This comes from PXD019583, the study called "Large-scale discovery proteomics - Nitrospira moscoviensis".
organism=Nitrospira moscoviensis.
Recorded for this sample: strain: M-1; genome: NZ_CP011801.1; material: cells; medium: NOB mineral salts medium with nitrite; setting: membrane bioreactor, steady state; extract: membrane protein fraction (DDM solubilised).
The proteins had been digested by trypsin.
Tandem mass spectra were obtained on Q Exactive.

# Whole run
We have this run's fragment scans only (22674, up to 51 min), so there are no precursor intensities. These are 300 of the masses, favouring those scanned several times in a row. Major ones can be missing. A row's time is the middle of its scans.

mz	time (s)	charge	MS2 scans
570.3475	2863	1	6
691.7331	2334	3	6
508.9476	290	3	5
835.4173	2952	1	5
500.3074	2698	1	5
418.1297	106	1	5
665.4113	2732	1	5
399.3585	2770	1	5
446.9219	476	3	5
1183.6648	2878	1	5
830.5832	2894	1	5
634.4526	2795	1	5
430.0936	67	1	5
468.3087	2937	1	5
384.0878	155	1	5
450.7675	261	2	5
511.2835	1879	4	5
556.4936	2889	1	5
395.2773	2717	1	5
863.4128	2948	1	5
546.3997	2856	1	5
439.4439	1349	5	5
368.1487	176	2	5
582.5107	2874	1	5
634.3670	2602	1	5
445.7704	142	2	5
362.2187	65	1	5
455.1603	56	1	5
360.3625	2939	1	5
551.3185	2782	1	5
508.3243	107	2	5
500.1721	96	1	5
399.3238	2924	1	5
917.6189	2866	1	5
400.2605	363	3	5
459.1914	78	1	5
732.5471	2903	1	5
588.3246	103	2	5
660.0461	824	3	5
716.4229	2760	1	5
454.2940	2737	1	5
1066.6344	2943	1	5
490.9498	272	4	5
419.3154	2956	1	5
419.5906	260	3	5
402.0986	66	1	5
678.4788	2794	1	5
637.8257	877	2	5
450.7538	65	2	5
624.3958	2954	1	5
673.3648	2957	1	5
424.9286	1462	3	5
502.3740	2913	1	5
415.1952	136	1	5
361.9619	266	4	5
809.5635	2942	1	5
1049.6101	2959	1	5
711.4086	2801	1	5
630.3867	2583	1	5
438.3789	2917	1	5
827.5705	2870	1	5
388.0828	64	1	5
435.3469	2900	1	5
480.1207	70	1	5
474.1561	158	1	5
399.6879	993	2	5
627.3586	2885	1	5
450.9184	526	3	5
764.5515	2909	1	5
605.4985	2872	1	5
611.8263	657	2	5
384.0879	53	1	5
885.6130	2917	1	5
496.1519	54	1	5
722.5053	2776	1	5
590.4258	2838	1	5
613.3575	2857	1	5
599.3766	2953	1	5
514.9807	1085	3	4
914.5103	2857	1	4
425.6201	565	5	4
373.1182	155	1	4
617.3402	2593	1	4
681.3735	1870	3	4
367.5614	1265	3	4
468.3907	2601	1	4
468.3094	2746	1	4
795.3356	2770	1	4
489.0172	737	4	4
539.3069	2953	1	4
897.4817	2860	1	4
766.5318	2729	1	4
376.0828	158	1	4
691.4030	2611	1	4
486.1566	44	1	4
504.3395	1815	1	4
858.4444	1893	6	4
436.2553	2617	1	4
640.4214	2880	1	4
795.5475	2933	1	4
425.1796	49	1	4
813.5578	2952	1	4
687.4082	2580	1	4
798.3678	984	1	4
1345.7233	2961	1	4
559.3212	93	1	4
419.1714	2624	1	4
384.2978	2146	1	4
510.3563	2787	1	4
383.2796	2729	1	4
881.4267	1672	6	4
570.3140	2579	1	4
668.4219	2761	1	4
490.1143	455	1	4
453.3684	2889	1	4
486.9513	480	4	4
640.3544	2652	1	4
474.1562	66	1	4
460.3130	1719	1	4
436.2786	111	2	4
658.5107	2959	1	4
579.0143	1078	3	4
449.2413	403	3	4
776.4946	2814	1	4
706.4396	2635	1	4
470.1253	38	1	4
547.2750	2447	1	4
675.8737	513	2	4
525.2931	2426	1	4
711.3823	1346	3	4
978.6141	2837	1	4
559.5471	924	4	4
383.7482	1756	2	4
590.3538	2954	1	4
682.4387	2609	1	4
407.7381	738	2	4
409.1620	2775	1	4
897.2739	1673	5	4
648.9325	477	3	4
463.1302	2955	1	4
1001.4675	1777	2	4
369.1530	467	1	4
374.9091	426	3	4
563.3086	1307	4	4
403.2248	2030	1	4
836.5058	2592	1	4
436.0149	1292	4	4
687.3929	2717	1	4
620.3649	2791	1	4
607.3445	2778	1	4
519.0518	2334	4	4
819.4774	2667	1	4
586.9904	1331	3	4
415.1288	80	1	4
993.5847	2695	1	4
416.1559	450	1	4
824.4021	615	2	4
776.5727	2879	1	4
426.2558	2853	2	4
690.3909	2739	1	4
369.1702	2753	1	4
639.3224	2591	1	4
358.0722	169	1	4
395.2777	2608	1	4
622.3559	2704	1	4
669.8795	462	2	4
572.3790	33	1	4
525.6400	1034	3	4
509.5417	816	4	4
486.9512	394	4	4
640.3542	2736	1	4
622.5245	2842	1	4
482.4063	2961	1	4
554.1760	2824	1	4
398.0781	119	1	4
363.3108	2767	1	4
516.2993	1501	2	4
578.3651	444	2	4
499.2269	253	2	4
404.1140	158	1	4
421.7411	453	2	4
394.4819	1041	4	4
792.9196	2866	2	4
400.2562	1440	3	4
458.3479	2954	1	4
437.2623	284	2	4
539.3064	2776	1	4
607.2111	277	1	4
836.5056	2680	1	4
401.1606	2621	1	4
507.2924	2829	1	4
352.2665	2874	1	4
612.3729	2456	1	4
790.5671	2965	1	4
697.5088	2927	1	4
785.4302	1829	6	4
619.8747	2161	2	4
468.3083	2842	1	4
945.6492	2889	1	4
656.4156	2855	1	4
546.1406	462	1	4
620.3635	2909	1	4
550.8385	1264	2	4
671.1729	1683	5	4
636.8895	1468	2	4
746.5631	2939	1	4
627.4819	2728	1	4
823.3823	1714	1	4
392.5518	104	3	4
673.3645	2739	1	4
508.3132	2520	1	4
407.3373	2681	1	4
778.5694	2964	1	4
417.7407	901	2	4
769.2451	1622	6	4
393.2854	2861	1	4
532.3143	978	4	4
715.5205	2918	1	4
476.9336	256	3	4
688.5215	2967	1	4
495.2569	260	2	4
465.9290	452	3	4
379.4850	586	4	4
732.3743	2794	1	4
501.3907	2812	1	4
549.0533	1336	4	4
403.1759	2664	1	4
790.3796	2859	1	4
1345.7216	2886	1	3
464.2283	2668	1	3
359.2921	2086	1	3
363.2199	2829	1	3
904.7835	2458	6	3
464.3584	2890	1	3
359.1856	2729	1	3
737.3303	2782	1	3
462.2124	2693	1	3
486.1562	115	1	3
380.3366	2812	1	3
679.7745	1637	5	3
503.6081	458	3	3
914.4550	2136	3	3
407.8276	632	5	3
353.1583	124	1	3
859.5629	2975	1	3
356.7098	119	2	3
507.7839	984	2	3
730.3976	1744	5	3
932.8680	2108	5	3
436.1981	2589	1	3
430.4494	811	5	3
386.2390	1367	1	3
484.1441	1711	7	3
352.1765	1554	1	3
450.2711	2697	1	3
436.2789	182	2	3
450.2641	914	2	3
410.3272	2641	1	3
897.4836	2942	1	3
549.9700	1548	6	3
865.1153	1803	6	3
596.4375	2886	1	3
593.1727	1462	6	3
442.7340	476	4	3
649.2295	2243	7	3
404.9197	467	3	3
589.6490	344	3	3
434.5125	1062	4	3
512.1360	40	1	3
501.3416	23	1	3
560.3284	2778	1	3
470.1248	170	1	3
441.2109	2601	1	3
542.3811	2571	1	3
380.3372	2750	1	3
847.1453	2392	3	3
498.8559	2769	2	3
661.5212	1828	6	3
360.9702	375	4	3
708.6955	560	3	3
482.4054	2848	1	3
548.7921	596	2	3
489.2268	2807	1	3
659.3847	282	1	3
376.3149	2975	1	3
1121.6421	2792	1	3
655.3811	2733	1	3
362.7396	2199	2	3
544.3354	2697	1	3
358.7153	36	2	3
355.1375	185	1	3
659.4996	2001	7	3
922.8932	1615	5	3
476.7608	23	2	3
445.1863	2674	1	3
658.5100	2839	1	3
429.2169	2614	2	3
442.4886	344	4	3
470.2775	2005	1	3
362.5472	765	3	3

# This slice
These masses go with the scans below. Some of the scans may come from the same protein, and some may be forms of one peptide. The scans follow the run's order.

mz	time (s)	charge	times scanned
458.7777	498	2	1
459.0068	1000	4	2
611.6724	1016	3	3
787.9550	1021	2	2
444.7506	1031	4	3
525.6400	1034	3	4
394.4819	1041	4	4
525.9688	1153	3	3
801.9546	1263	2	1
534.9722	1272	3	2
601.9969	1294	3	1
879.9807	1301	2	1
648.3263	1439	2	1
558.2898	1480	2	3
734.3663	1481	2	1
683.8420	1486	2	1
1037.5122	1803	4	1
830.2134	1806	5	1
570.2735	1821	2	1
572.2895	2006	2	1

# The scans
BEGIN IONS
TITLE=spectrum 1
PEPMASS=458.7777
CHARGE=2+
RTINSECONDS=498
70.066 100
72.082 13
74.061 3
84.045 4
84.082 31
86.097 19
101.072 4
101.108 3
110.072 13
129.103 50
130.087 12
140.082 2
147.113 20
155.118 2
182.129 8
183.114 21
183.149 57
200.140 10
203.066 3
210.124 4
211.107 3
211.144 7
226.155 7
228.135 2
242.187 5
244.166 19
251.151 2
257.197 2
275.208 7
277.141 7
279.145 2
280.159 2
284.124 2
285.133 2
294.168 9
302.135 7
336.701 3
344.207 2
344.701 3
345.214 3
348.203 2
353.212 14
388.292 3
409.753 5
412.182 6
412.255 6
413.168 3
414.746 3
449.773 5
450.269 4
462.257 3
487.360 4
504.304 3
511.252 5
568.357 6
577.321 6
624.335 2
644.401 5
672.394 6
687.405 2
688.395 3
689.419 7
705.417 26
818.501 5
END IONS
What each peak is:
  72.082 imm V
  84.045 imm Q-17
  84.082 imm K-17
  86.097 imm L/I
  101.072 a(1)
  101.108 imm K
  129.103 y(1)-18
  130.087 y(1)-17
  147.113 y(1)
  200.140 a(2)
  210.124 b(2)-18
  211.107 b(2)-17
  228.135 b(2)
  257.197 y(2)-18
  275.208 y(2)
  284.124 int(VSD-18)
  302.135 int(VSD)
  336.701 y(6)-17^2+
  345.214 y(6)^2+
  388.292 y(3)
  412.182 b(4)-18
  413.168 b(4)-17
  449.773 p-18^2+
  450.269 p-17^2+
  487.360 y(4)
  511.252 b(5)-18
  624.335 b(6)-18
  672.394 y(6)-17
  689.419 y(6)
Rank 1: QVSDVLKK
How sure: high
Protein: OmpA-like domain-containing protein (NITMOv2_2507, A0A0K2GD97)

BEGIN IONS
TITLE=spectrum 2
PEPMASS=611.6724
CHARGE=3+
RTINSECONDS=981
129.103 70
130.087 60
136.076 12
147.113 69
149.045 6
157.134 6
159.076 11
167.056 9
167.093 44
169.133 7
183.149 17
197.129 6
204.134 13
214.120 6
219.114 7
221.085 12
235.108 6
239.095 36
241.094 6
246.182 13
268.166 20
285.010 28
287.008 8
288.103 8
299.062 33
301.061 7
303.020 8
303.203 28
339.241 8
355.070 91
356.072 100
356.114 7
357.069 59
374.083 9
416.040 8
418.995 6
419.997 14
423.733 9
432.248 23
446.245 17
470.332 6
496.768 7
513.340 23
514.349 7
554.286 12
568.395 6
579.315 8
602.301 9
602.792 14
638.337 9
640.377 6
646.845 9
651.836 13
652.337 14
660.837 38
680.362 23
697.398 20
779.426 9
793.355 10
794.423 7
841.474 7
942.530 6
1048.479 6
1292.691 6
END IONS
What each peak is:
  129.103 y(1)-18
  130.087 y(1)-17
  147.113 y(1)
  246.182 y(2)
  268.166 int(PIG)
  303.203 y(3)
  446.245 b(7)^2+
  496.768 b(8)^2+
  513.340 y(5)
  554.286 b(9)^2+
  602.301 b(10)-18^2+
  602.792 b(10)-17^2+
  640.377 b(5)
  651.836 b(11)-18^2+
  652.337 b(11)-18^2+ isotope
  660.837 b(11)^2+
  697.398 b(6)
  794.423 b(14)^2+
  841.474 y(8)
  942.530 y(9)
Rank 1: QIRIEGH[+57.0215]TDNVPIGVK
How sure: medium
Protein: OmpA-like domain-containing protein (NITMOv2_2507, A0A0K2GD97), if the peptide is right

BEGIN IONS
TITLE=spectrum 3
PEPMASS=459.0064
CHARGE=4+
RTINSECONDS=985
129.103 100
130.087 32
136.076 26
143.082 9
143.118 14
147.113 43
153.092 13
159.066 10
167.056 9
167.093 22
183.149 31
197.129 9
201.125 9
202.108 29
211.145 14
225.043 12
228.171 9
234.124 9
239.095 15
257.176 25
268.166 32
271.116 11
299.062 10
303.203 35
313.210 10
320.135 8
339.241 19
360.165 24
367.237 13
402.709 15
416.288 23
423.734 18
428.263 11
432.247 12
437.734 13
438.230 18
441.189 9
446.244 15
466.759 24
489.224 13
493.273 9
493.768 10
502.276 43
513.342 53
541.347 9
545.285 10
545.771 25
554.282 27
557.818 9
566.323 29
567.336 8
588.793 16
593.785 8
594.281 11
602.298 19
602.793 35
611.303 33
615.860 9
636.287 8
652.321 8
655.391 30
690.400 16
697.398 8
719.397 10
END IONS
What each peak is:
  129.103 y(1)-18
  130.087 y(1)-17
  147.113 y(1)
  228.171 y(2)-18
  257.176 y(5)^2+
  268.166 int(PIG)
  303.203 y(3)
  367.237 int(VPIG)
  416.288 y(4)
  437.734 b(7)-17^2+
  446.244 b(7)^2+
  513.342 y(5)
  545.771 b(9)-17^2+
  554.282 b(9)^2+
  602.298 b(10)-18^2+
  602.793 b(10)-17^2+
  611.303 b(10)^2+
  652.321 b(11)-17^2+
  697.398 b(5)
Rank 1: [+57.0215]-QIRIEGHTDNVPIGVK
How sure: very low
Not ruled out: QIRIEGH[+57.0215]TDNVPIGVK, very low; QIRIE[+57.0215]GHTDNVPIGVK, very low
The doubt is over which residue is modified.
Protein: OmpA-like domain-containing protein (NITMOv2_2507, A0A0K2GD97), if the peptide is right

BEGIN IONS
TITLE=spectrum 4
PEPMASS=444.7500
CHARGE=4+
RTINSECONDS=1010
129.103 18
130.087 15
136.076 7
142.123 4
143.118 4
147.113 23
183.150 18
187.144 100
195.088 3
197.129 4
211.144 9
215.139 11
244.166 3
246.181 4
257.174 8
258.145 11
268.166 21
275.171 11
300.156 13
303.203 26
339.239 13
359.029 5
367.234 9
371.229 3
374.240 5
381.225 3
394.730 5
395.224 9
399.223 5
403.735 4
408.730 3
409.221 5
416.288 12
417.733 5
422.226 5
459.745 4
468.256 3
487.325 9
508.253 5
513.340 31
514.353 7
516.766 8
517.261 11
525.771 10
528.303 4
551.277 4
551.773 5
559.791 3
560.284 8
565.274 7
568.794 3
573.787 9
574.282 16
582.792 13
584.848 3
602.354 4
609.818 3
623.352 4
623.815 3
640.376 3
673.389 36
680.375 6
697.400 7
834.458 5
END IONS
What each peak is:
  129.103 y(1)-18
  130.087 y(1)-17
  147.113 y(1)
  246.181 y(2)
  257.174 y(5)^2+
  268.166 int(PIG)
  300.156 int(IEG)
  303.203 y(3)
  367.234 int(VPIG)
  381.225 b(3)-17
  408.730 b(7)-18^2+
  409.221 b(7)-17^2+
  416.288 y(4)
  417.733 b(7)^2+
  459.745 b(8)-17^2+
  468.256 b(8)^2+
  513.340 y(5)
  516.766 b(9)-18^2+
  517.261 b(9)-17^2+
  525.771 b(9)^2+
  573.787 b(10)-18^2+
  574.282 b(10)-17^2+
  582.792 b(10)^2+
  623.352 b(5)-17
  623.815 b(11)-17^2+
  640.376 b(5)
  680.375 b(6)-17
  697.400 b(6)
  834.458 b(7)
Rank 1: QIRIEGHTDNVPIGVK
How sure: high
Protein: OmpA-like domain-containing protein (NITMOv2_2507, A0A0K2GD97)

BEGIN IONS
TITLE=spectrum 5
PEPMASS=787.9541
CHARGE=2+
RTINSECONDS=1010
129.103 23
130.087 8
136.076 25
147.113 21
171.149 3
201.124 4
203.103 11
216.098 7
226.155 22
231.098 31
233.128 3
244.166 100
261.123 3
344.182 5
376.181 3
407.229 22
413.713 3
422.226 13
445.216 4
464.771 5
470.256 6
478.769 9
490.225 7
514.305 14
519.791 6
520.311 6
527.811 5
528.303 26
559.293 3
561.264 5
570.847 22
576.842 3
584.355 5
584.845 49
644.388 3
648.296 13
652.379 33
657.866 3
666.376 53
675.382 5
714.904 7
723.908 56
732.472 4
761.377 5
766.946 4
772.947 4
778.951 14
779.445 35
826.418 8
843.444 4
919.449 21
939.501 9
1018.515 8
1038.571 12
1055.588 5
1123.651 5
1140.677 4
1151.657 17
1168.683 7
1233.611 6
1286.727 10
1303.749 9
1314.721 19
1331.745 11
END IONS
What each peak is:
  129.103 y(1)-18
  130.087 y(1)-17
  136.076 imm Y
  147.113 y(1)
  226.155 y(2)-18
  233.128 int(YP-28)
  244.166 y(2)
  261.123 int(YP)
  407.229 y(3)
  413.713 b(7)-17^2+
  422.226 b(7)^2+
  445.216 b(4)
  470.256 b(8)-17^2+
  478.769 b(8)^2+
  519.791 b(9)-17^2+
  520.311 y(4)
  528.303 b(9)^2+
  584.845 b(10)^2+
  657.866 b(11)-17^2+
  666.376 b(11)^2+
  714.904 b(12)^2+
  732.472 y(6)
  778.951 p-18^2+
  779.445 p-17^2+
  826.418 b(7)-17
  843.444 b(7)
  939.501 b(8)-17
  1038.571 b(9)-17
  1055.588 b(9)
  1151.657 b(10)-17
  1168.683 b(10)
  1303.749 a(11)
  1314.721 b(11)-17
  1331.745 b(11)
Rank 1: SSNRRIEIVLYPK
How sure: high
Protein: OmpA-like domain-containing protein (NITMOv2_2507, A0A0K2GD97)
Looks chimeric with: TEISQVGTISANNDK [z=2] - b(2) 231.098, b(3) 344.182, y(3) 376.181, y(4) 490.225, y(5) 561.264, y(6) 648.296, y(7) 761.377, y(9) 919.449, y(10) 1018.515, y(12) 1233.611

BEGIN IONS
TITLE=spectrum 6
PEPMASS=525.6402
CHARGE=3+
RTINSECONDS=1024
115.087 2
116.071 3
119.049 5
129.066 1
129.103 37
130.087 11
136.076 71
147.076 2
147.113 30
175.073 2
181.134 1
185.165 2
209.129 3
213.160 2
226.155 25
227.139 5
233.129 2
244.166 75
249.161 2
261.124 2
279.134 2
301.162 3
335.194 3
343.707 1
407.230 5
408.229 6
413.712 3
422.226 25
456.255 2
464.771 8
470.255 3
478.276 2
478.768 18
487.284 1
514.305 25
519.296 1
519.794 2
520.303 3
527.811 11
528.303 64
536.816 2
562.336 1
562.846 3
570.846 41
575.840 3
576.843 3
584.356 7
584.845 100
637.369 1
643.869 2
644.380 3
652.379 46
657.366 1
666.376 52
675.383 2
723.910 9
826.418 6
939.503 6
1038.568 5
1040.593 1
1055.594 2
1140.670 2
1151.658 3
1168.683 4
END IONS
The same neutral mass as scan 5, in a different charge state and at about the same time. Recurring here: that scan's b(9), b(9)^2+, b(10), b(10)^2+, b(11)^2+, y(1), y(2) and y(3).
What each peak is:
  129.103 y(1)-18
  130.087 y(1)-17
  136.076 imm Y
  147.076 a(2)
  147.113 y(1)
  175.073 b(2)
  185.165 int(IV-28)
  213.160 int(IV)
  226.155 y(2)-18
  227.139 y(2)-17
  233.129 int(YP-28)
  244.166 y(2)
  261.124 int(YP)
  301.162 b(5)^2+
  407.230 y(3)
  413.712 b(7)-17^2+
  422.226 b(7)^2+
  470.255 b(8)-17^2+
  478.768 b(8)^2+
  519.296 b(9)-18^2+
  519.794 b(9)-17^2+
  528.303 b(9)^2+
  575.840 b(10)-18^2+
  584.845 b(10)^2+
  657.366 b(11)-18^2+
  666.376 b(11)^2+
  826.418 b(7)-17
  939.503 b(8)-17
  1038.568 b(9)-17
  1055.594 b(9)
  1151.658 b(10)-17
  1168.683 b(10)
Rank 1: SSNRRIEIVLYPK
How sure: high
Protein: OmpA-like domain-containing protein (NITMOv2_2507, A0A0K2GD97)

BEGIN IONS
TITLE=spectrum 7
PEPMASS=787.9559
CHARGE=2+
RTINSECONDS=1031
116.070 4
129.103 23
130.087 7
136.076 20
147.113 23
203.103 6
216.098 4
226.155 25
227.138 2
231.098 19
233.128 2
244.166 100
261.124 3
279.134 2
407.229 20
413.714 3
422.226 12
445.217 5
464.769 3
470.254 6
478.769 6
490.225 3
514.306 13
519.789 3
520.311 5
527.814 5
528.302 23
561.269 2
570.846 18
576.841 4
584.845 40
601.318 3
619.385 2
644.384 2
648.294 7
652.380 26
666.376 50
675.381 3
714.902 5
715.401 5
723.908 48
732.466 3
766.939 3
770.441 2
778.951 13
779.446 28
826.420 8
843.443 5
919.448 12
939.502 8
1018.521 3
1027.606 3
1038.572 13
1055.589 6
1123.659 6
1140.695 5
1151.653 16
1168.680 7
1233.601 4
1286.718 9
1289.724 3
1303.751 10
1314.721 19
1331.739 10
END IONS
The same neutral mass as scan 6, at another charge and at about the same time. Recurring here: that scan's b(9), b(9)^2+, b(10), b(10)^2+, b(11)^2+, y(1), y(2) and y(3).
What each peak is:
  129.103 y(1)-18
  130.087 y(1)-17
  136.076 imm Y
  147.113 y(1)
  226.155 y(2)-18
  227.138 y(2)-17
  233.128 int(YP-28)
  244.166 y(2)
  261.124 int(YP)
  407.229 y(3)
  413.714 b(7)-17^2+
  422.226 b(7)^2+
  445.217 b(4)
  470.254 b(8)-17^2+
  478.769 b(8)^2+
  519.789 b(9)-17^2+
  520.311 y(4)
  528.302 b(9)^2+
  584.845 b(10)^2+
  601.318 b(5)
  619.385 y(5)
  666.376 b(11)^2+
  714.902 b(12)^2+
  715.401 b(12)^2+ isotope
  732.466 y(6)
  778.951 p-18^2+
  779.446 p-17^2+
  826.420 b(7)-17
  843.443 b(7)
  939.502 b(8)-17
  1027.606 a(9)
  1038.572 b(9)-17
  1055.589 b(9)
  1151.653 b(10)-17
  1168.680 b(10)
  1303.751 a(11)
  1314.721 b(11)-17
  1331.739 b(11)
Rank 1: SSNRRIEIVLYPK
How sure: high
Protein: OmpA-like domain-containing protein (NITMOv2_2507, A0A0K2GD97)
Looks chimeric with: TEISQVGTISANNDK [z=2] - b(2) 231.098, y(4) 490.225, y(6) 648.294, y(9) 919.448, y(10) 1018.521, y(12) 1233.601

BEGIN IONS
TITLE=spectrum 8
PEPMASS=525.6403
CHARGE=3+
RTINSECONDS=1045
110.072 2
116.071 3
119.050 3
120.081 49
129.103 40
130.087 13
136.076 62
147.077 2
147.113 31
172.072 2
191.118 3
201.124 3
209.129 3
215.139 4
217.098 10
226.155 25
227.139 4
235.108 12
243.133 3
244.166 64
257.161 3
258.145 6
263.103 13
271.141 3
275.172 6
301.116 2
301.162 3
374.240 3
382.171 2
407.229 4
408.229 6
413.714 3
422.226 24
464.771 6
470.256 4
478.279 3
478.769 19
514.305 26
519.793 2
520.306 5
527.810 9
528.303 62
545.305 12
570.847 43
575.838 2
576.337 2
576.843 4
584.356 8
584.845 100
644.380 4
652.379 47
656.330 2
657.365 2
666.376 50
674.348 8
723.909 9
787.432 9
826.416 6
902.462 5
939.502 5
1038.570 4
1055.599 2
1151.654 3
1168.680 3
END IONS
Same precursor as scan 6 and at about the same time. Shared peaks include that scan's b(9), b(9)^2+, b(10), b(10)^2+, b(11)^2+, y(1), y(2) and y(3).
What each peak is:
  129.103 y(1)-18
  130.087 y(1)-17
  136.076 imm Y
  147.077 a(2)
  147.113 y(1)
  215.139 int(IE-28)
  226.155 y(2)-18
  227.139 y(2)-17
  243.133 int(IE)
  244.166 y(2)
  301.162 b(5)^2+
  407.229 y(3)
  413.714 b(7)-17^2+
  422.226 b(7)^2+
  470.256 b(8)-17^2+
  478.769 b(8)^2+
  519.793 b(9)-17^2+
  528.303 b(9)^2+
  575.838 b(10)-18^2+
  576.337 b(10)-17^2+
  584.845 b(10)^2+
  657.365 b(11)-18^2+
  666.376 b(11)^2+
  826.416 b(7)-17
  939.502 b(8)-17
  1038.570 b(9)-17
  1055.599 b(9)
  1151.654 b(10)-17
  1168.680 b(10)
Rank 1: SSNRRIEIVLYPK
How sure: high
Protein: OmpA-like domain-containing protein (NITMOv2_2507, A0A0K2GD97)

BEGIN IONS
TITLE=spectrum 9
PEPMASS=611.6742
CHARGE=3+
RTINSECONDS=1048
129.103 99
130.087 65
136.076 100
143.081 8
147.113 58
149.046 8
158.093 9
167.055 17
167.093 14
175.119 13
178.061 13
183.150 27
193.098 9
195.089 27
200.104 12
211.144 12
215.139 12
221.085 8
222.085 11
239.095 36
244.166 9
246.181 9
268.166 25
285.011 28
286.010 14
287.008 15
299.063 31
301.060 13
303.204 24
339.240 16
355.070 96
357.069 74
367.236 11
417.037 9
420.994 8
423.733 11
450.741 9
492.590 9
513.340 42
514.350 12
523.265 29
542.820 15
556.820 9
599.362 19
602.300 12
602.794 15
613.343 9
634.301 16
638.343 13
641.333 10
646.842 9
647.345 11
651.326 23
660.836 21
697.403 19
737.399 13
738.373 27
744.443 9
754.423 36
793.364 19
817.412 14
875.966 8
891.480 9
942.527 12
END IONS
What each peak is:
  129.103 y(1)-18
  130.087 y(1)-17
  147.113 y(1)
  158.093 a(1)
  246.181 y(2)
  268.166 int(PIG)
  303.204 y(3)
  367.236 int(VPIG)
  513.340 y(5)
  602.300 b(10)-18^2+
  602.794 b(10)-17^2+
  660.836 b(11)^2+
  697.403 b(5)
  737.399 b(6)-17
  754.423 b(6)
  891.480 b(7)
  942.527 y(9)
Rank 1: [+57.0215]-QIRIEGHTDNVPIGVK
How sure: very low
Not ruled out: QIRIE[+57.0215]GHTDNVPIGVK, very low
The doubt is over which residue is modified.
Protein: OmpA-like domain-containing protein (NITMOv2_2507, A0A0K2GD97), if the peptide is right

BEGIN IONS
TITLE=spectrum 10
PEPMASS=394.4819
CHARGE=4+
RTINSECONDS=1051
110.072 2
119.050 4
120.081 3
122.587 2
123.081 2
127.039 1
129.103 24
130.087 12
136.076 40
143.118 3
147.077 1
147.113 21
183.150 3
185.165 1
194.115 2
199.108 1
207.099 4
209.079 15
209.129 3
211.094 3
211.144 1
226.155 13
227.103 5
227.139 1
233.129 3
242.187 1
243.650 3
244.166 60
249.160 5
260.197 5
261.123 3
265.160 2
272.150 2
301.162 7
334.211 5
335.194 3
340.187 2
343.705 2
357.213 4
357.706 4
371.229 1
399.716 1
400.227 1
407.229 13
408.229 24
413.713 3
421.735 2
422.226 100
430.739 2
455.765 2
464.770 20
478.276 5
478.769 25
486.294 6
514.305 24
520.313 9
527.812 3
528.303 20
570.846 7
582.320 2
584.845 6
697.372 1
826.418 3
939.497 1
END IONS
Same neutral mass as scan 6, in a different charge state and at about the same time. The peaks in common include that scan's b(5)^2+, b(7)^2+, b(8)^2+, b(9)^2+, b(10)^2+, y(1), y(2) and y(3).
What each peak is:
  122.587 y(2)^2+
  129.103 y(1)-18
  130.087 y(1)-17
  136.076 imm Y
  147.077 a(2)
  147.113 y(1)
  226.155 y(2)-18
  227.139 y(2)-17
  244.166 y(2)
  261.123 a(3)
  301.162 b(5)^2+
  357.706 b(6)^2+
  407.229 y(3)
  413.713 b(7)-17^2+
  422.226 b(7)^2+
  478.769 b(8)^2+
  520.313 y(4)
  528.303 b(9)^2+
  584.845 b(10)^2+
  697.372 b(6)-17
  826.418 b(7)-17
  939.497 b(8)-17
Rank 1: SSNRRIEIVLYPK
How sure: high
Protein: OmpA-like domain-containing protein (NITMOv2_2507, A0A0K2GD97)

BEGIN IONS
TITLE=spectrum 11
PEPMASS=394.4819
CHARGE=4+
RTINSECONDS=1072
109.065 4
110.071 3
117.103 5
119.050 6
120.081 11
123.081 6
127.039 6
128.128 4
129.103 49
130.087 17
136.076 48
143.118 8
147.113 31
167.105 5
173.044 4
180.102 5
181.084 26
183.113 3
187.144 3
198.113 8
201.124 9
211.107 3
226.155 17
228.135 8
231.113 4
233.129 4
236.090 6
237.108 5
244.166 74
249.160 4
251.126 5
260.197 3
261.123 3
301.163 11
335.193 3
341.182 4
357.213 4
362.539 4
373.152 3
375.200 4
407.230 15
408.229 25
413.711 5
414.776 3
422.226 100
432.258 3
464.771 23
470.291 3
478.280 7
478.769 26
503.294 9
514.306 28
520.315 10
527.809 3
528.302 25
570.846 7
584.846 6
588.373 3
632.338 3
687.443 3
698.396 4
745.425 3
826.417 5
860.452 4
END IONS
The same precursor as scan 10 and at about the same time. Shared peaks include scan 10's b(7)^2+, b(8)^2+, b(9)^2+, b(10)^2+, y(1), y(2), y(3) and y(4).
What each peak is:
  129.103 y(1)-18
  130.087 y(1)-17
  136.076 imm Y
  147.113 y(1)
  226.155 y(2)-18
  244.166 y(2)
  261.123 a(3)
  301.163 b(5)^2+
  407.230 y(3)
  413.711 b(7)-17^2+
  422.226 b(7)^2+
  478.769 b(8)^2+
  520.315 y(4)
  528.302 b(9)^2+
  584.846 b(10)^2+
  826.417 b(7)-17
Rank 1: SSNRRIEIVLYPK
How sure: high
Protein: OmpA-like domain-containing protein (NITMOv2_2507, A0A0K2GD97)

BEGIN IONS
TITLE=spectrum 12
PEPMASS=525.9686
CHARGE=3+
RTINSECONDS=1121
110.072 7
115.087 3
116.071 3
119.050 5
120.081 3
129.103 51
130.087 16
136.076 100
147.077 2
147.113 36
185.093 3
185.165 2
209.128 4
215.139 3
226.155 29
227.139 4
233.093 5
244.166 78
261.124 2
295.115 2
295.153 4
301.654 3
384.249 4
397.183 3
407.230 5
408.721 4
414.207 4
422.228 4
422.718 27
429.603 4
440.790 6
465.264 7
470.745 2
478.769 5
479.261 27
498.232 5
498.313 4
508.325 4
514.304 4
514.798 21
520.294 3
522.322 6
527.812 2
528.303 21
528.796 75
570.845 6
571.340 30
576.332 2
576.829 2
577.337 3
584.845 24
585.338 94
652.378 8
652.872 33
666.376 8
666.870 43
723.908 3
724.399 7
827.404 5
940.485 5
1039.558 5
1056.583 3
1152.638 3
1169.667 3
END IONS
Against scan 8, the neutral mass is about 0.98 Da heavier. Recurring here: scan 8's y(1), y(2) and y(3). Moved by the same mass, divided by the ion's charge: that scan's b(5)^2+ to 301.654, b(7)^2+ to 422.718, b(8)^2+ to 479.261, b(9) to 1056.583, b(9)^2+ to 528.796.
What each peak is:
  129.103 y(1)-18
  130.087 y(1)-17
  136.076 imm Y
  147.077 a(2)
  147.113 y(1)
  226.155 y(2)-18
  227.139 y(2)-17
  244.166 y(2)
  261.124 int(YP)
  301.654 b(5)^2+
  407.230 y(3)
  414.207 b(7)-17^2+
  422.718 b(7)^2+
  429.603 y(10)^3+
  470.745 b(8)-17^2+
  479.261 b(8)^2+
  520.294 p-17^3+
  528.796 b(9)^2+
  576.332 b(10)-18^2+
  576.829 b(10)-17^2+
  585.338 b(10)^2+
  666.870 b(11)^2+
  827.404 b(7)-17
  940.485 b(8)-17
  1039.558 b(9)-17
  1056.583 b(9)
  1152.638 b(10)-17
  1169.667 b(10)
Rank 1: SSN[+0.9840]RRIEIVLYPK
How sure: fairly high
Protein: OmpA-like domain-containing protein (NITMOv2_2507, A0A0K2GD97)

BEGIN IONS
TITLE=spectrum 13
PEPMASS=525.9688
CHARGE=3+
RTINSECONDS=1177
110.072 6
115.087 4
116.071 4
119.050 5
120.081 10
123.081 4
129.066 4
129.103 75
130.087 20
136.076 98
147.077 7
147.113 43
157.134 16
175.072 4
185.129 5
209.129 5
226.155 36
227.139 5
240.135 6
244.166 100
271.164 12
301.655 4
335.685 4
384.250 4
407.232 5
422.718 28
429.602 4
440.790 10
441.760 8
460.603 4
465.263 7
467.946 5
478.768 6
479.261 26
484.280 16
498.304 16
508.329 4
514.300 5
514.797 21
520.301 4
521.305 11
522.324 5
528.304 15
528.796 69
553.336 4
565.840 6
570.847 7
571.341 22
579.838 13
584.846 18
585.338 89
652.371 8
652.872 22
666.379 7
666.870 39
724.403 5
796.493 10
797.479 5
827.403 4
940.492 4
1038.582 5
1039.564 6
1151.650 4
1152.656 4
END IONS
The same precursor as scan 12. Recurring here: scan 12's b(8)^2+, b(9)^2+, b(10)^2+, b(11)^2+, y(1), y(2), y(3) and y(10)^3+.
What each peak is:
  129.103 y(1)-18
  130.087 y(1)-17
  136.076 imm Y
  147.077 a(2)
  147.113 y(1)
  175.072 b(2)
  226.155 y(2)-18
  227.139 y(2)-17
  244.166 y(2)
  301.655 b(5)^2+
  407.232 y(3)
  422.718 b(7)^2+
  429.602 y(10)^3+
  467.946 y(11)^3+
  479.261 b(8)^2+
  528.796 b(9)^2+
  585.338 b(10)^2+
  666.870 b(11)^2+
  827.403 b(7)-17
  940.492 b(8)-17
  1038.582 b(9)-18
  1039.564 b(9)-17
  1151.650 b(10)-18
  1152.656 b(10)-18 isotope
Rank 1: SSN[+0.9840]RRIEIVLYPK
How sure: fairly high
Protein: OmpA-like domain-containing protein (NITMOv2_2507, A0A0K2GD97)

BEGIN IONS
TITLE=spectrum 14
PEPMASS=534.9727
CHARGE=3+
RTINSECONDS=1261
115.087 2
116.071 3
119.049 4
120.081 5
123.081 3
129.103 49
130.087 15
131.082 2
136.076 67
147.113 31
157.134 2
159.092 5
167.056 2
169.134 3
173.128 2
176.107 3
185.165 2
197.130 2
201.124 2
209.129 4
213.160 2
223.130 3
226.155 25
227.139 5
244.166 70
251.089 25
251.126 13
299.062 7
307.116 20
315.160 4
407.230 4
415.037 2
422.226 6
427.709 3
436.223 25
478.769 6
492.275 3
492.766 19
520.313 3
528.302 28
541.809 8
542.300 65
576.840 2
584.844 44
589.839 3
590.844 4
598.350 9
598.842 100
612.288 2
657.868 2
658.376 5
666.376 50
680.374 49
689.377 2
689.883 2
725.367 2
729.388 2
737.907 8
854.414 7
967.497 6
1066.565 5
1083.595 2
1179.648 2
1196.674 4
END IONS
What each peak is:
  129.103 y(1)-18
  130.087 y(1)-17
  136.076 imm Y
  147.113 y(1)
  185.165 int(IV-28)
  213.160 int(IV)
  226.155 y(2)-18
  227.139 y(2)-17
  244.166 y(2)
  315.160 b(5)^2+
  407.230 y(3)
  427.709 b(7)-17^2+
  436.223 b(7)^2+
  492.766 b(8)^2+
  520.313 y(4)
  542.300 b(9)^2+
  589.839 b(10)-18^2+
  598.842 b(10)^2+
  612.288 b(5)-17
  680.374 b(11)^2+
  725.367 b(6)-17
  854.414 b(7)-17
  967.497 b(8)-17
  1066.565 b(9)-17
  1083.595 b(9)
  1179.648 b(10)-17
  1196.674 b(10)
Rank 1: [+27.9949]-SSNRRIEIVLYPK
How sure: very low
Not ruled out: S[+27.9949]SNRRIEIVLYPK, very low; SS[+27.9949]NRRIEIVLYPK, very low
The doubt is over which residue is modified.
Protein: OmpA-like domain-containing protein (NITMOv2_2507, A0A0K2GD97), if the peptide is right

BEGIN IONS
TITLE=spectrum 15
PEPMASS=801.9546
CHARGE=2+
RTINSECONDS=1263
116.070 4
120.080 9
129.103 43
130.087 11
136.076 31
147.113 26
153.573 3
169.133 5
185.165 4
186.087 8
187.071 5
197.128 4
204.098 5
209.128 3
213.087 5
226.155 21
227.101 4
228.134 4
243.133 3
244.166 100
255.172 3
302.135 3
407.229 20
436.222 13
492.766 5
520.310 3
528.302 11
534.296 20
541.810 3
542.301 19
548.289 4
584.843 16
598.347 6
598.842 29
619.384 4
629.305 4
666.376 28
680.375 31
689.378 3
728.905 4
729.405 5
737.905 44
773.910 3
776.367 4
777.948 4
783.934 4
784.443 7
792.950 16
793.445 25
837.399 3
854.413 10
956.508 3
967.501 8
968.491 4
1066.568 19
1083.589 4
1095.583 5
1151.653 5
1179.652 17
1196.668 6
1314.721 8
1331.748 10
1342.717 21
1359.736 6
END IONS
What each peak is:
  129.103 y(1)-18
  130.087 y(1)-17
  136.076 imm Y
  147.113 y(1)
  226.155 y(2)-18
  243.133 int(IE)
  244.166 y(2)
  407.229 y(3)
  436.222 b(7)^2+
  492.766 b(8)^2+
  520.310 y(4)
  542.301 b(9)^2+
  598.842 b(10)^2+
  619.384 y(5)
  629.305 b(5)
  680.375 b(11)^2+
  728.905 b(12)^2+
  729.405 b(12)^2+ isotope
  792.950 p-18^2+
  793.445 p-17^2+
  854.413 b(7)-17
  967.501 b(8)-17
  1066.568 b(9)-17
  1083.589 b(9)
  1179.652 b(10)-17
  1196.668 b(10)
  1331.748 a(11)
  1342.717 b(11)-17
  1359.736 b(11)
Rank 1: [+27.9949]-SSNRRIEIVLYPK
How sure: low
Not ruled out: S[+27.9949]SNRRIEIVLYPK, very low; SS[+27.9949]NRRIEIVLYPK, very low
The doubt is over which residue is modified.
Protein: OmpA-like domain-containing protein (NITMOv2_2507, A0A0K2GD97), if the peptide is right

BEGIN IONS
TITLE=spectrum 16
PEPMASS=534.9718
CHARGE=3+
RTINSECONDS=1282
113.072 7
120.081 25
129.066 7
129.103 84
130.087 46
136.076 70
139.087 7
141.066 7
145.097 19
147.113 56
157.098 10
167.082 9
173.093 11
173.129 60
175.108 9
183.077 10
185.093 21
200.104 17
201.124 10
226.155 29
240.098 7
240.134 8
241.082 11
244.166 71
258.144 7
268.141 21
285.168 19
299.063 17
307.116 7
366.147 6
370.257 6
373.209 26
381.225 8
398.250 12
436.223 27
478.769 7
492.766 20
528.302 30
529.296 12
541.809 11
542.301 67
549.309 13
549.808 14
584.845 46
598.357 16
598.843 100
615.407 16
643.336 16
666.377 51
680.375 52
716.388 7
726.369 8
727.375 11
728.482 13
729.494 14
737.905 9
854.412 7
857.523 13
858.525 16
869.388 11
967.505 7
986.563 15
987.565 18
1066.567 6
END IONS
Against scan 8, this peptide measures about 27.99 Da heavier. Shared peaks include scan 8's y(1) and y(2). Moved by the same mass, divided by the ion's charge: scan 8's b(7)^2+ to 436.223, b(8)^2+ to 492.766, b(9)^2+ to 542.301, b(10)^2+ to 598.843, b(11)^2+ to 680.375.
What each peak is:
  129.103 y(1)-18
  130.087 y(1)-17
  136.076 imm Y
  147.113 y(1)
  226.155 y(2)-18
  244.166 y(2)
  436.223 b(7)^2+
  492.766 b(8)^2+
  529.296 p-17^3+
  542.301 b(9)^2+
  598.843 b(10)^2+
  680.375 b(11)^2+
  854.412 b(7)-17
  967.505 b(8)-17
  1066.567 b(9)-17
Rank 1: [+27.9949]-SSNRRIEIVLYPK
How sure: low
Not ruled out: S[+27.9949]SNRRIEIVLYPK, very low; SS[+27.9949]NRRIEIVLYPK, very low
The doubt is over which residue is modified.
Protein: OmpA-like domain-containing protein (NITMOv2_2507, A0A0K2GD97), if the peptide is right

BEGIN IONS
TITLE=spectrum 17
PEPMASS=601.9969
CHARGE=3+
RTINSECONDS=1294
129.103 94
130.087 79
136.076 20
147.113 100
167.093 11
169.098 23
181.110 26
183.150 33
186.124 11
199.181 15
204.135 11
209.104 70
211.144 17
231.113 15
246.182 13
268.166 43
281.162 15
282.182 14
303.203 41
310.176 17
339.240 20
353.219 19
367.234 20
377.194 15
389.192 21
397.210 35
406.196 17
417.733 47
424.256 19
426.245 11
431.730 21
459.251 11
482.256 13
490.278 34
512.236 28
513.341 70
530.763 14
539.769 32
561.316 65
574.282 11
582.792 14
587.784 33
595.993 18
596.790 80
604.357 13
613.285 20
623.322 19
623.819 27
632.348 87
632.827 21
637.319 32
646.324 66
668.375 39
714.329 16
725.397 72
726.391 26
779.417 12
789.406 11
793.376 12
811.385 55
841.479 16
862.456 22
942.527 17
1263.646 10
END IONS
What each peak is: nothing assigned
Rank 1: unidentified

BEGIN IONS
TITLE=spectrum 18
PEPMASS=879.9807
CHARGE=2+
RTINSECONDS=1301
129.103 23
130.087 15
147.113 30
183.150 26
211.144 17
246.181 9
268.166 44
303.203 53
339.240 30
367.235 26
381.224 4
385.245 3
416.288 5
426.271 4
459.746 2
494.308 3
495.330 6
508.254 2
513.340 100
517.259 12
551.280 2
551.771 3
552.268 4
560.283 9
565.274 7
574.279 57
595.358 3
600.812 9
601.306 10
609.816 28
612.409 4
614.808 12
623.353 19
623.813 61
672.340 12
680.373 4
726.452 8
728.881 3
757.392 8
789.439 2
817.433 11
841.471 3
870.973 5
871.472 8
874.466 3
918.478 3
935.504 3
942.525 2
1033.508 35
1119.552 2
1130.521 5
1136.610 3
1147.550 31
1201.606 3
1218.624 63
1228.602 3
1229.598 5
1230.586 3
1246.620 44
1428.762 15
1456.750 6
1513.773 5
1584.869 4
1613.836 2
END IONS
Compared with scan 4, the neutral mass is about 17.02 Da lighter. The peaks in common include that scan's y(1), y(2), y(3), y(4) and y(5). Shifted by that mass, divided by the ion's charge: that scan's b(5) to 623.353, b(6) to 680.373, b(7) to 817.433, b(8)^2+ to 459.746, b(9)^2+ to 517.259.
What each peak is:
  129.103 y(1)-18
  130.087 y(1)-17
  147.113 y(1)
  183.150 int(PI-28)
  211.144 int(PI)
  246.181 y(2)
  268.166 int(PIG)
  303.203 y(3)
  367.235 int(VPIG)
  381.224 b(3)
  416.288 y(4)
  459.746 b(8)^2+
  494.308 b(4)
  508.254 b(9)-18^2+
  513.340 y(5)
  517.259 b(9)^2+
  565.274 b(10)-18^2+
  574.279 b(10)^2+
  595.358 a(5)
  612.409 y(6)
  614.808 b(11)-18^2+
  623.353 b(5)
  623.813 b(11)^2+
  672.340 b(12)^2+
  680.373 b(6)
  726.452 y(7)
  728.881 b(13)^2+
  757.392 b(14)^2+
  789.439 a(7)
  817.433 b(7)
  870.973 p-18^2+
  871.472 p-17^2+
  918.478 b(8)
  942.525 y(9)
  1033.508 b(9)
  1119.552 a(10)
  1130.521 b(10)-17
  1136.610 y(11)
  1147.550 b(10)
  1218.624 a(11)
  1228.602 b(11)-18
  1229.598 b(11)-17
  1246.620 b(11)
  1428.762 a(13)
  1456.750 b(13)
  1513.773 b(14)
Rank 1: [-17.0265]-QIRIEGHTDNVPIGVK
How sure: high
Protein: OmpA-like domain-containing protein (NITMOv2_2507, A0A0K2GD97)

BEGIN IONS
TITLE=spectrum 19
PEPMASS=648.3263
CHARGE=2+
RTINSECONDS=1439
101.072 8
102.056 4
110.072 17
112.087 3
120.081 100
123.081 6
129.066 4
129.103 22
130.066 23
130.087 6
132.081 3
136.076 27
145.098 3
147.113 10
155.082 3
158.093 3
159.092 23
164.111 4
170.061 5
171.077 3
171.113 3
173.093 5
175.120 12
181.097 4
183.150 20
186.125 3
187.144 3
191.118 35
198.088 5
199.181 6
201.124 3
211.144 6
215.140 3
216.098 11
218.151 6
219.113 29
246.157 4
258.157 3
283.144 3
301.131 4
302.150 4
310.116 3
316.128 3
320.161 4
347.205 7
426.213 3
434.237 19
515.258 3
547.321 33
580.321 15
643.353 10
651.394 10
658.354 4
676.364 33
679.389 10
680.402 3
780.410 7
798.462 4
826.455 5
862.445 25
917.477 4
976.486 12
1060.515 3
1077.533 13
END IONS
What each peak is:
  102.056 imm E
  112.087 imm R-17
  120.081 imm F
  145.098 int(AT-28)
  155.082 int(AT-18)
  158.093 y(1)-17
  159.092 imm W
  173.093 int(AT)
  175.120 y(1)
  191.118 a(2)
  198.088 int(TN-18)
  201.124 int(LS)
  216.098 int(TN)
  219.113 b(2)
  246.157 y(2)
  301.131 int(NW)
  302.150 b(3)-18
  316.128 int(WE)
  320.161 b(3)
  347.205 y(3)
  434.237 y(4)
  547.321 y(5)
  658.354 y(6)-18
  676.364 y(6)
  862.445 y(7)
  976.486 y(8)
  1060.515 y(9)-17
  1077.533 y(9)
Rank 1: FATNWELSTAR
How sure: high
Protein: OmpA-like domain-containing protein (NITMOv2_2507, A0A0K2GD97)

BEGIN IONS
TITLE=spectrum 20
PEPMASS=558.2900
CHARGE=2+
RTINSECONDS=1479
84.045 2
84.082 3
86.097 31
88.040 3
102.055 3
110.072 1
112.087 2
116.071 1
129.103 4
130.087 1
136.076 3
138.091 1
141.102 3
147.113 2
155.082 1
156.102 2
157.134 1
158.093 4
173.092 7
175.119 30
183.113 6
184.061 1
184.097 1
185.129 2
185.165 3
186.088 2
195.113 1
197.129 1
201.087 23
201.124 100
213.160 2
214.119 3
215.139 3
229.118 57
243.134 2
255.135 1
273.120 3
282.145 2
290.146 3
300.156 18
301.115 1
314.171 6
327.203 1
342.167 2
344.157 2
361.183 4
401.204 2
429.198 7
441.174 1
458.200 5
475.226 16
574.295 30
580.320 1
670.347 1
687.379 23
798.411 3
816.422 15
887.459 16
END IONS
What each peak is:
  84.045 imm E-18
  86.097 imm L/I
  88.040 a(1)
  102.055 imm E
  112.087 imm R-17
  157.134 int(LA-28)
  158.093 y(1)-17
  173.092 int(AE-28)
  175.119 y(1)
  185.129 int(LA)
  185.165 int(IV-28)
  186.088 int(NA)
  201.087 int(AE)
  201.124 a(2)
  213.160 int(IV)
  214.119 int(VN)
  215.139 int(EI-28)
  229.118 b(2)
  243.134 int(EI)
  273.120 y(2)-17
  282.145 b(3)-18
  290.146 y(2)
  300.156 b(3)
  301.115 int(NAD)
  314.171 int(LAE)
  327.203 int(IVN)
  344.157 y(3)-17
  361.183 y(3)
  401.204 a(4)
  429.198 b(4)
  458.200 y(4)-17
  475.226 y(4)
  574.295 y(5)
  670.347 y(6)-17
  687.379 y(6)
  798.411 y(7)-18
  816.422 y(7)
  887.459 y(8)
Rank 1: DLAEIVNADR
How sure: high
Protein: OmpA-like domain-containing protein (NITMOv2_2507, A0A0K2GD97)

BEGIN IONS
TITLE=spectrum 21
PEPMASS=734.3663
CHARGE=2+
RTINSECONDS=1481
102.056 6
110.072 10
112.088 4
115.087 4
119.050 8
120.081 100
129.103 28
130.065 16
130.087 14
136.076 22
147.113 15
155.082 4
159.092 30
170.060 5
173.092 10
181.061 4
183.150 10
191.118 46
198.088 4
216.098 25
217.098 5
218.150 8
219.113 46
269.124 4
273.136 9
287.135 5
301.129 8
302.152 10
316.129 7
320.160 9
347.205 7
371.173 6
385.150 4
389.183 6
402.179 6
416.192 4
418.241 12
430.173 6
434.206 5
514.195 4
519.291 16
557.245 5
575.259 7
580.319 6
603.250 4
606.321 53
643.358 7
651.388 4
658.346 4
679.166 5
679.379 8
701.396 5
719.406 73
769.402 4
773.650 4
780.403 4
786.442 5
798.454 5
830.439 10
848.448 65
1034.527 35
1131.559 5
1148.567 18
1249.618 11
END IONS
Compared with scan 19, this peptide measures about 172.08 Da heavier. Recurring here: scan 19's b(2) and b(3). Shifted by that mass: that scan's y(1) to 347.205 (y(3) here), y(2) to 418.241 (y(4) here), y(3) to 519.291 (y(5) here), y(4) to 606.321 (y(6) here), y(5) to 719.406 (y(7) here).
What each peak is:
  102.056 y(1)-18
  112.088 imm R-17
  120.081 imm F
  159.092 imm W
  173.092 y(2)-18
  191.118 a(2)
  198.088 int(TN-18)
  216.098 int(TN)
  219.113 b(2)
  269.124 int(ATN-18)
  273.136 int(NW-28)
  287.135 int(ATN)
  301.129 int(NW)
  302.152 b(3)-18
  316.129 int(WE)
  320.160 b(3)
  347.205 y(3)
  402.179 int(TNW)
  416.192 b(4)-18
  418.241 y(4)
  430.173 int(NWE)
  434.206 b(4)
  519.291 y(5)
  606.321 y(6)
  701.396 y(7)-18
  719.406 y(7)
  830.439 y(8)-18
  848.448 y(8)
  1034.527 y(9)
  1148.567 y(10)
  1249.618 y(11)
Rank 1: FATNWELSTARAT
How sure: high
Protein: OmpA-like domain-containing protein (NITMOv2_2507, A0A0K2GD97)

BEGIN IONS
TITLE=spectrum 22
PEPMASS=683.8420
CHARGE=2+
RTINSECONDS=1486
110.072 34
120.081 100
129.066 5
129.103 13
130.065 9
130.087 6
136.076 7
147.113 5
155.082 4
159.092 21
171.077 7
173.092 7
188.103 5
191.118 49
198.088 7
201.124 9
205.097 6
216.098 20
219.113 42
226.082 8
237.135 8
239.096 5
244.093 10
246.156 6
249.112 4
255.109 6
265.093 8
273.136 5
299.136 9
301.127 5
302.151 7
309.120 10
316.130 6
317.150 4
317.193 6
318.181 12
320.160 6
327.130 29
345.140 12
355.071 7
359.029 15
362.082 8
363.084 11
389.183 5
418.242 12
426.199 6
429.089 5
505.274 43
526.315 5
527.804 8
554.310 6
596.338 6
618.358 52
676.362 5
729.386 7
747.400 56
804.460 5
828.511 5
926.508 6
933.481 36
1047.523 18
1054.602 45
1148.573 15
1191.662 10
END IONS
Compared with scan 19, this peptide measures about 71.03 Da heavier. The peaks in common include that scan's b(2) and b(3). Shifted by that mass: that scan's y(1) to 246.156 (y(2) here), y(2) to 317.193 (y(3) here), y(3) to 418.242 (y(4) here), y(4) to 505.274 (y(5) here), y(5) to 618.358 (y(6) here).
What each peak is:
  120.081 imm F
  155.082 int(AT-18)
  159.092 imm W
  173.092 int(AT)
  188.103 int(TN-28)
  191.118 a(2)
  198.088 int(TN-18)
  201.124 int(LS)
  216.098 int(TN)
  219.113 b(2)
  246.156 y(2)
  302.151 b(3)-18
  316.130 int(WE)
  317.193 y(3)
  320.160 b(3)
  418.242 y(4)
  505.274 y(5)
  618.358 y(6)
  729.386 y(7)-18
  747.400 y(7)
  933.481 y(8)
  1047.523 y(9)
  1148.573 y(10)
Rank 1: FATNWELSTARA
How sure: high
Protein: OmpA-like domain-containing protein (NITMOv2_2507, A0A0K2GD97)

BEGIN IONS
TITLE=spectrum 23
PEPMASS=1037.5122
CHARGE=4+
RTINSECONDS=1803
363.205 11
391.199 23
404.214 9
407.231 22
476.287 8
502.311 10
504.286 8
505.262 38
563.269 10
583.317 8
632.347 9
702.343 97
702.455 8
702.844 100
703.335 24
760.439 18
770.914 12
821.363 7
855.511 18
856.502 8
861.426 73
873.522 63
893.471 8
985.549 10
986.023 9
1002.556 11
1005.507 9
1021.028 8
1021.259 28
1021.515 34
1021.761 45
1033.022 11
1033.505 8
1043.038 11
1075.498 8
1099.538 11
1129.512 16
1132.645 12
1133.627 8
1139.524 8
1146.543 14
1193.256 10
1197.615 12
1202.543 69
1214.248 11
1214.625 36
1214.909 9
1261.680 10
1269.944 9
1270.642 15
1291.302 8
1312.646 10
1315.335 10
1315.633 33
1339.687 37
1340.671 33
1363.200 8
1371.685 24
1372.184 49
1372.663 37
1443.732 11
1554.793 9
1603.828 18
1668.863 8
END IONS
What each peak is:
  404.214 y(4)
  505.262 y(5)
  702.343 y(13)^2+
  702.844 y(13)^2+ isotope
  821.363 y(8)
  1129.512 y(11)-17
  1132.645 b(10)
  1146.543 y(11)
  1214.248 b(34)^3+
  1261.680 b(11)
  1371.685 b(26)^2+
  1372.184 b(26)^2+ isotope
  1603.828 b(15)
Rank 1: ATSVVRYLIEEGGIDRTM[+15.9949]ISAGGYADTRPVESNDTEAGK picked at isotope +2
How sure: low
Protein: OmpA-like domain-containing protein (NITMOv2_2507, A0A0K2GD97), if the peptide is right

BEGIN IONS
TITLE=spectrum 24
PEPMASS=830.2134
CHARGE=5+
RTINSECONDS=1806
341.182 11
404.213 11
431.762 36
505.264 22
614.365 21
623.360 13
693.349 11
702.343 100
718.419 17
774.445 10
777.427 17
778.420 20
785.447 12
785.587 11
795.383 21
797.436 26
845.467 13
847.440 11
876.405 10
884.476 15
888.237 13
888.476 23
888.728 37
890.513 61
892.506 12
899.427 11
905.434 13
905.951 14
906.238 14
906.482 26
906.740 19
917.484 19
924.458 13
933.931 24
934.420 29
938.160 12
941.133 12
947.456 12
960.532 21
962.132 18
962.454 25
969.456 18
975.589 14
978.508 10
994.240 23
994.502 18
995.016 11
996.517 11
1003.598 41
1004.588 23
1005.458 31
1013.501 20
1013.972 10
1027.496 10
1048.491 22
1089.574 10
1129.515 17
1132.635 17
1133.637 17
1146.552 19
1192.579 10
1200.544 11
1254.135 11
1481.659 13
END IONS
What each peak is:
  341.182 b(4)-18
  404.213 y(4)
  505.264 y(5)
  614.365 b(6)
  693.349 y(13)-18^2+
  702.343 y(13)^2+
  777.427 b(7)
  795.383 y(15)^2+
  890.513 b(8)
  905.434 y(17)^2+
  933.931 y(18)^2+
  962.132 y(28)^3+
  969.456 y(19)^2+
  1003.598 b(9)
  1129.515 y(11)-17
  1132.635 b(10)
  1133.637 b(10) isotope
Rank 1: ATSVVRYLIEEGGIDRTM[+15.9949]ISAGGYADTRPVESNDTEAGK picked at isotope +2
How sure: fairly high
Protein: OmpA-like domain-containing protein (NITMOv2_2507, A0A0K2GD97)

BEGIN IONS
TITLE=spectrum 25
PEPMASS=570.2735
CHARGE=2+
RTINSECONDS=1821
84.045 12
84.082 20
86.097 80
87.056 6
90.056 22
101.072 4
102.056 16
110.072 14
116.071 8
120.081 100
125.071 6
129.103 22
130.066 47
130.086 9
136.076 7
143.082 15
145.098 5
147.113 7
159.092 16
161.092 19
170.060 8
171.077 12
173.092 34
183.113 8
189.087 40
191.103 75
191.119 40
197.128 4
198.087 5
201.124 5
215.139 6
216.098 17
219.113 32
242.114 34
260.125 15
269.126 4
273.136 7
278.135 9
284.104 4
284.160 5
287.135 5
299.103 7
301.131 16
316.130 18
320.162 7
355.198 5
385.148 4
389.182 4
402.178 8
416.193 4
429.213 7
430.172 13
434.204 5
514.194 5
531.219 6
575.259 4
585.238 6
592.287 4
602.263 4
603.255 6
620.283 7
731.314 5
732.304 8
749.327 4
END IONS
Relative to scan 19, this peptide measures about 156.11 Da lighter. The peaks in common include scan 19's b(2) and b(3). Shifted by that mass: that scan's y(2) to 90.056 (y(1) here), y(3) to 191.103 (y(2) here), y(4) to 278.135 (y(3) here).
What each peak is:
  84.045 imm E-18
  86.097 imm L/I
  87.056 imm N
  90.056 y(1)
  102.056 imm E
  120.081 imm F
  159.092 imm W
  161.092 int(ST-28)
  171.077 int(ST-18)
  173.092 y(2)-18
  183.113 int(LS-18)
  189.087 int(ST)
  191.103 y(2)
  191.119 a(2)
  198.087 int(TN-18)
  201.124 int(LS)
  216.098 int(TN)
  219.113 b(2)
  260.125 y(3)-18
  269.126 int(ATN-18)
  273.136 int(NW-28)
  278.135 y(3)
  287.135 int(ATN)
  301.131 int(NW)
  316.130 int(WE)
  320.162 b(3)
  402.178 int(TNW)
  416.193 b(4)-18
  429.213 int(WEL)
  430.172 int(NWE)
  434.204 b(4)
  531.219 int(TNWE)
  592.287 a(5)
  603.255 b(5)-17
  620.283 b(5)
  731.314 b(6)-18
  732.304 b(6)-17
  749.327 b(6)
Rank 1: FATNWELSTA
How sure: high
Protein: OmpA-like domain-containing protein (NITMOv2_2507, A0A0K2GD97)

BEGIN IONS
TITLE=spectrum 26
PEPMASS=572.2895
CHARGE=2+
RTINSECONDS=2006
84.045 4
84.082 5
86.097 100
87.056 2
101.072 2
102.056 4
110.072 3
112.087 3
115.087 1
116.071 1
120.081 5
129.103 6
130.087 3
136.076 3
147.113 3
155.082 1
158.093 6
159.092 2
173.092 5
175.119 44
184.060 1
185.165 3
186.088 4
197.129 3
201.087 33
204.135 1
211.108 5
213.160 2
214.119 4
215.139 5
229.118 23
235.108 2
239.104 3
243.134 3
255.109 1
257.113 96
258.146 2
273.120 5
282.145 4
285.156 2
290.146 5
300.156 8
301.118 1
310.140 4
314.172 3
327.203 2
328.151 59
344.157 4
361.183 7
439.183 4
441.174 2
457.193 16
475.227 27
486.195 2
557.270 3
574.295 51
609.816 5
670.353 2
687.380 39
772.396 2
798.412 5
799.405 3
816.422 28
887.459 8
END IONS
Against scan 20, the neutral mass is about 28.00 Da heavier. Shared peaks include scan 20's y(1), y(2), y(3), y(4), y(5), y(6), y(7) and y(8). Moved by the same mass: that scan's b(2) to 257.113, b(3) to 328.151, b(4) to 457.193.
What each peak is:
  84.045 imm E-18
  86.097 imm L/I
  87.056 imm N
  102.056 imm E
  112.087 imm R-17
  158.093 y(1)-17
  173.092 int(AE-28)
  175.119 y(1)
  185.165 int(IV-28)
  186.088 int(NA)
  201.087 int(AE)
  213.160 int(IV)
  214.119 int(VN)
  215.139 int(EI-28)
  229.118 a(2)
  239.104 b(2)-18
  243.134 int(EI)
  257.113 b(2)
  273.120 y(2)-17
  285.156 int(VNA)
  290.146 y(2)
  300.156 a(3)
  310.140 b(3)-18
  314.172 int(LAE)
  327.203 int(IVN)
  328.151 b(3)
  344.157 y(3)-17
  361.183 y(3)
  439.183 b(4)-18
  457.193 b(4)
  475.227 y(4)
  557.270 y(5)-17
  574.295 y(5)
  670.353 y(6)-17
  687.380 y(6)
  798.412 y(7)-18
  816.422 y(7)
  887.459 y(8)
Rank 1: [+27.9949]-DLAEIVNADR
How sure: fairly high
Protein: OmpA-like domain-containing protein (NITMOv2_2507, A0A0K2GD97)

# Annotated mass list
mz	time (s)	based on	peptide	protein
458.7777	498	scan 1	QVSDVLKK	OmpA-like domain-containing protein (A0A0K2GD97)
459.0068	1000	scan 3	[+57.0215]-QIRIEGHTDNVPIGVK (only a guess)	OmpA-like domain-containing protein (A0A0K2GD97), if the peptide is right
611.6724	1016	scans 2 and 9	QIRIEGH[+57.0215]TDNVPIGVK (uncertain)	OmpA-like domain-containing protein (A0A0K2GD97), if the peptide is right
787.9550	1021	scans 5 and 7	SSNRRIEIVLYPK	OmpA-like domain-containing protein (A0A0K2GD97)
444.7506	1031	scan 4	QIRIEGHTDNVPIGVK	OmpA-like domain-containing protein (A0A0K2GD97)
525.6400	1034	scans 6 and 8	SSNRRIEIVLYPK	OmpA-like domain-containing protein (A0A0K2GD97)
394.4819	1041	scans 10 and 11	SSNRRIEIVLYPK	OmpA-like domain-containing protein (A0A0K2GD97)
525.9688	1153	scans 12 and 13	SSN[+0.9840]RRIEIVLYPK	OmpA-like domain-containing protein (A0A0K2GD97)
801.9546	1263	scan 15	[+27.9949]-SSNRRIEIVLYPK (only a guess)	OmpA-like domain-containing protein (A0A0K2GD97), if the peptide is right
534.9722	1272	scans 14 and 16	[+27.9949]-SSNRRIEIVLYPK (uncertain)	OmpA-like domain-containing protein (A0A0K2GD97), if the peptide is right
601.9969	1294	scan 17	unknown	-
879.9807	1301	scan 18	[-17.0265]-QIRIEGHTDNVPIGVK	OmpA-like domain-containing protein (A0A0K2GD97)
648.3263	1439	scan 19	FATNWELSTAR	OmpA-like domain-containing protein (A0A0K2GD97)
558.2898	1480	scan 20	DLAEIVNADR	OmpA-like domain-containing protein (A0A0K2GD97)
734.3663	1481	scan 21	FATNWELSTARAT	OmpA-like domain-containing protein (A0A0K2GD97)
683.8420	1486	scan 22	FATNWELSTARA	OmpA-like domain-containing protein (A0A0K2GD97)
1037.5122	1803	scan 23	ATSVVRYLIEEGGIDRTM[+15.9949]ISAGGYADTRPVESNDTEAGK picked at isotope +2 (uncertain)	OmpA-like domain-containing protein (A0A0K2GD97), if the peptide is right
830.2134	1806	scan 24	ATSVVRYLIEEGGIDRTM[+15.9949]ISAGGYADTRPVESNDTEAGK picked at isotope +2	OmpA-like domain-containing protein (A0A0K2GD97)
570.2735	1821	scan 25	FATNWELSTA	OmpA-like domain-containing protein (A0A0K2GD97)
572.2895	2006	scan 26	[+27.9949]-DLAEIVNADR	OmpA-like domain-containing protein (A0A0K2GD97)

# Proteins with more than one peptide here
- Scans 1, 4, 5, 6, 7, 8, 10, 11, 12, 13, 18, 19, 20, 21, 22, 24, 25 and 26: 9 peptides of OmpA-like domain-containing protein (NITMOv2_2507, A0A0K2GD97). These scans cover residues 409-416, 421-436 and 441-513 of its 513 residues. Scans 2, 3, 9, 14, 15, 16 and 23 may belong here too.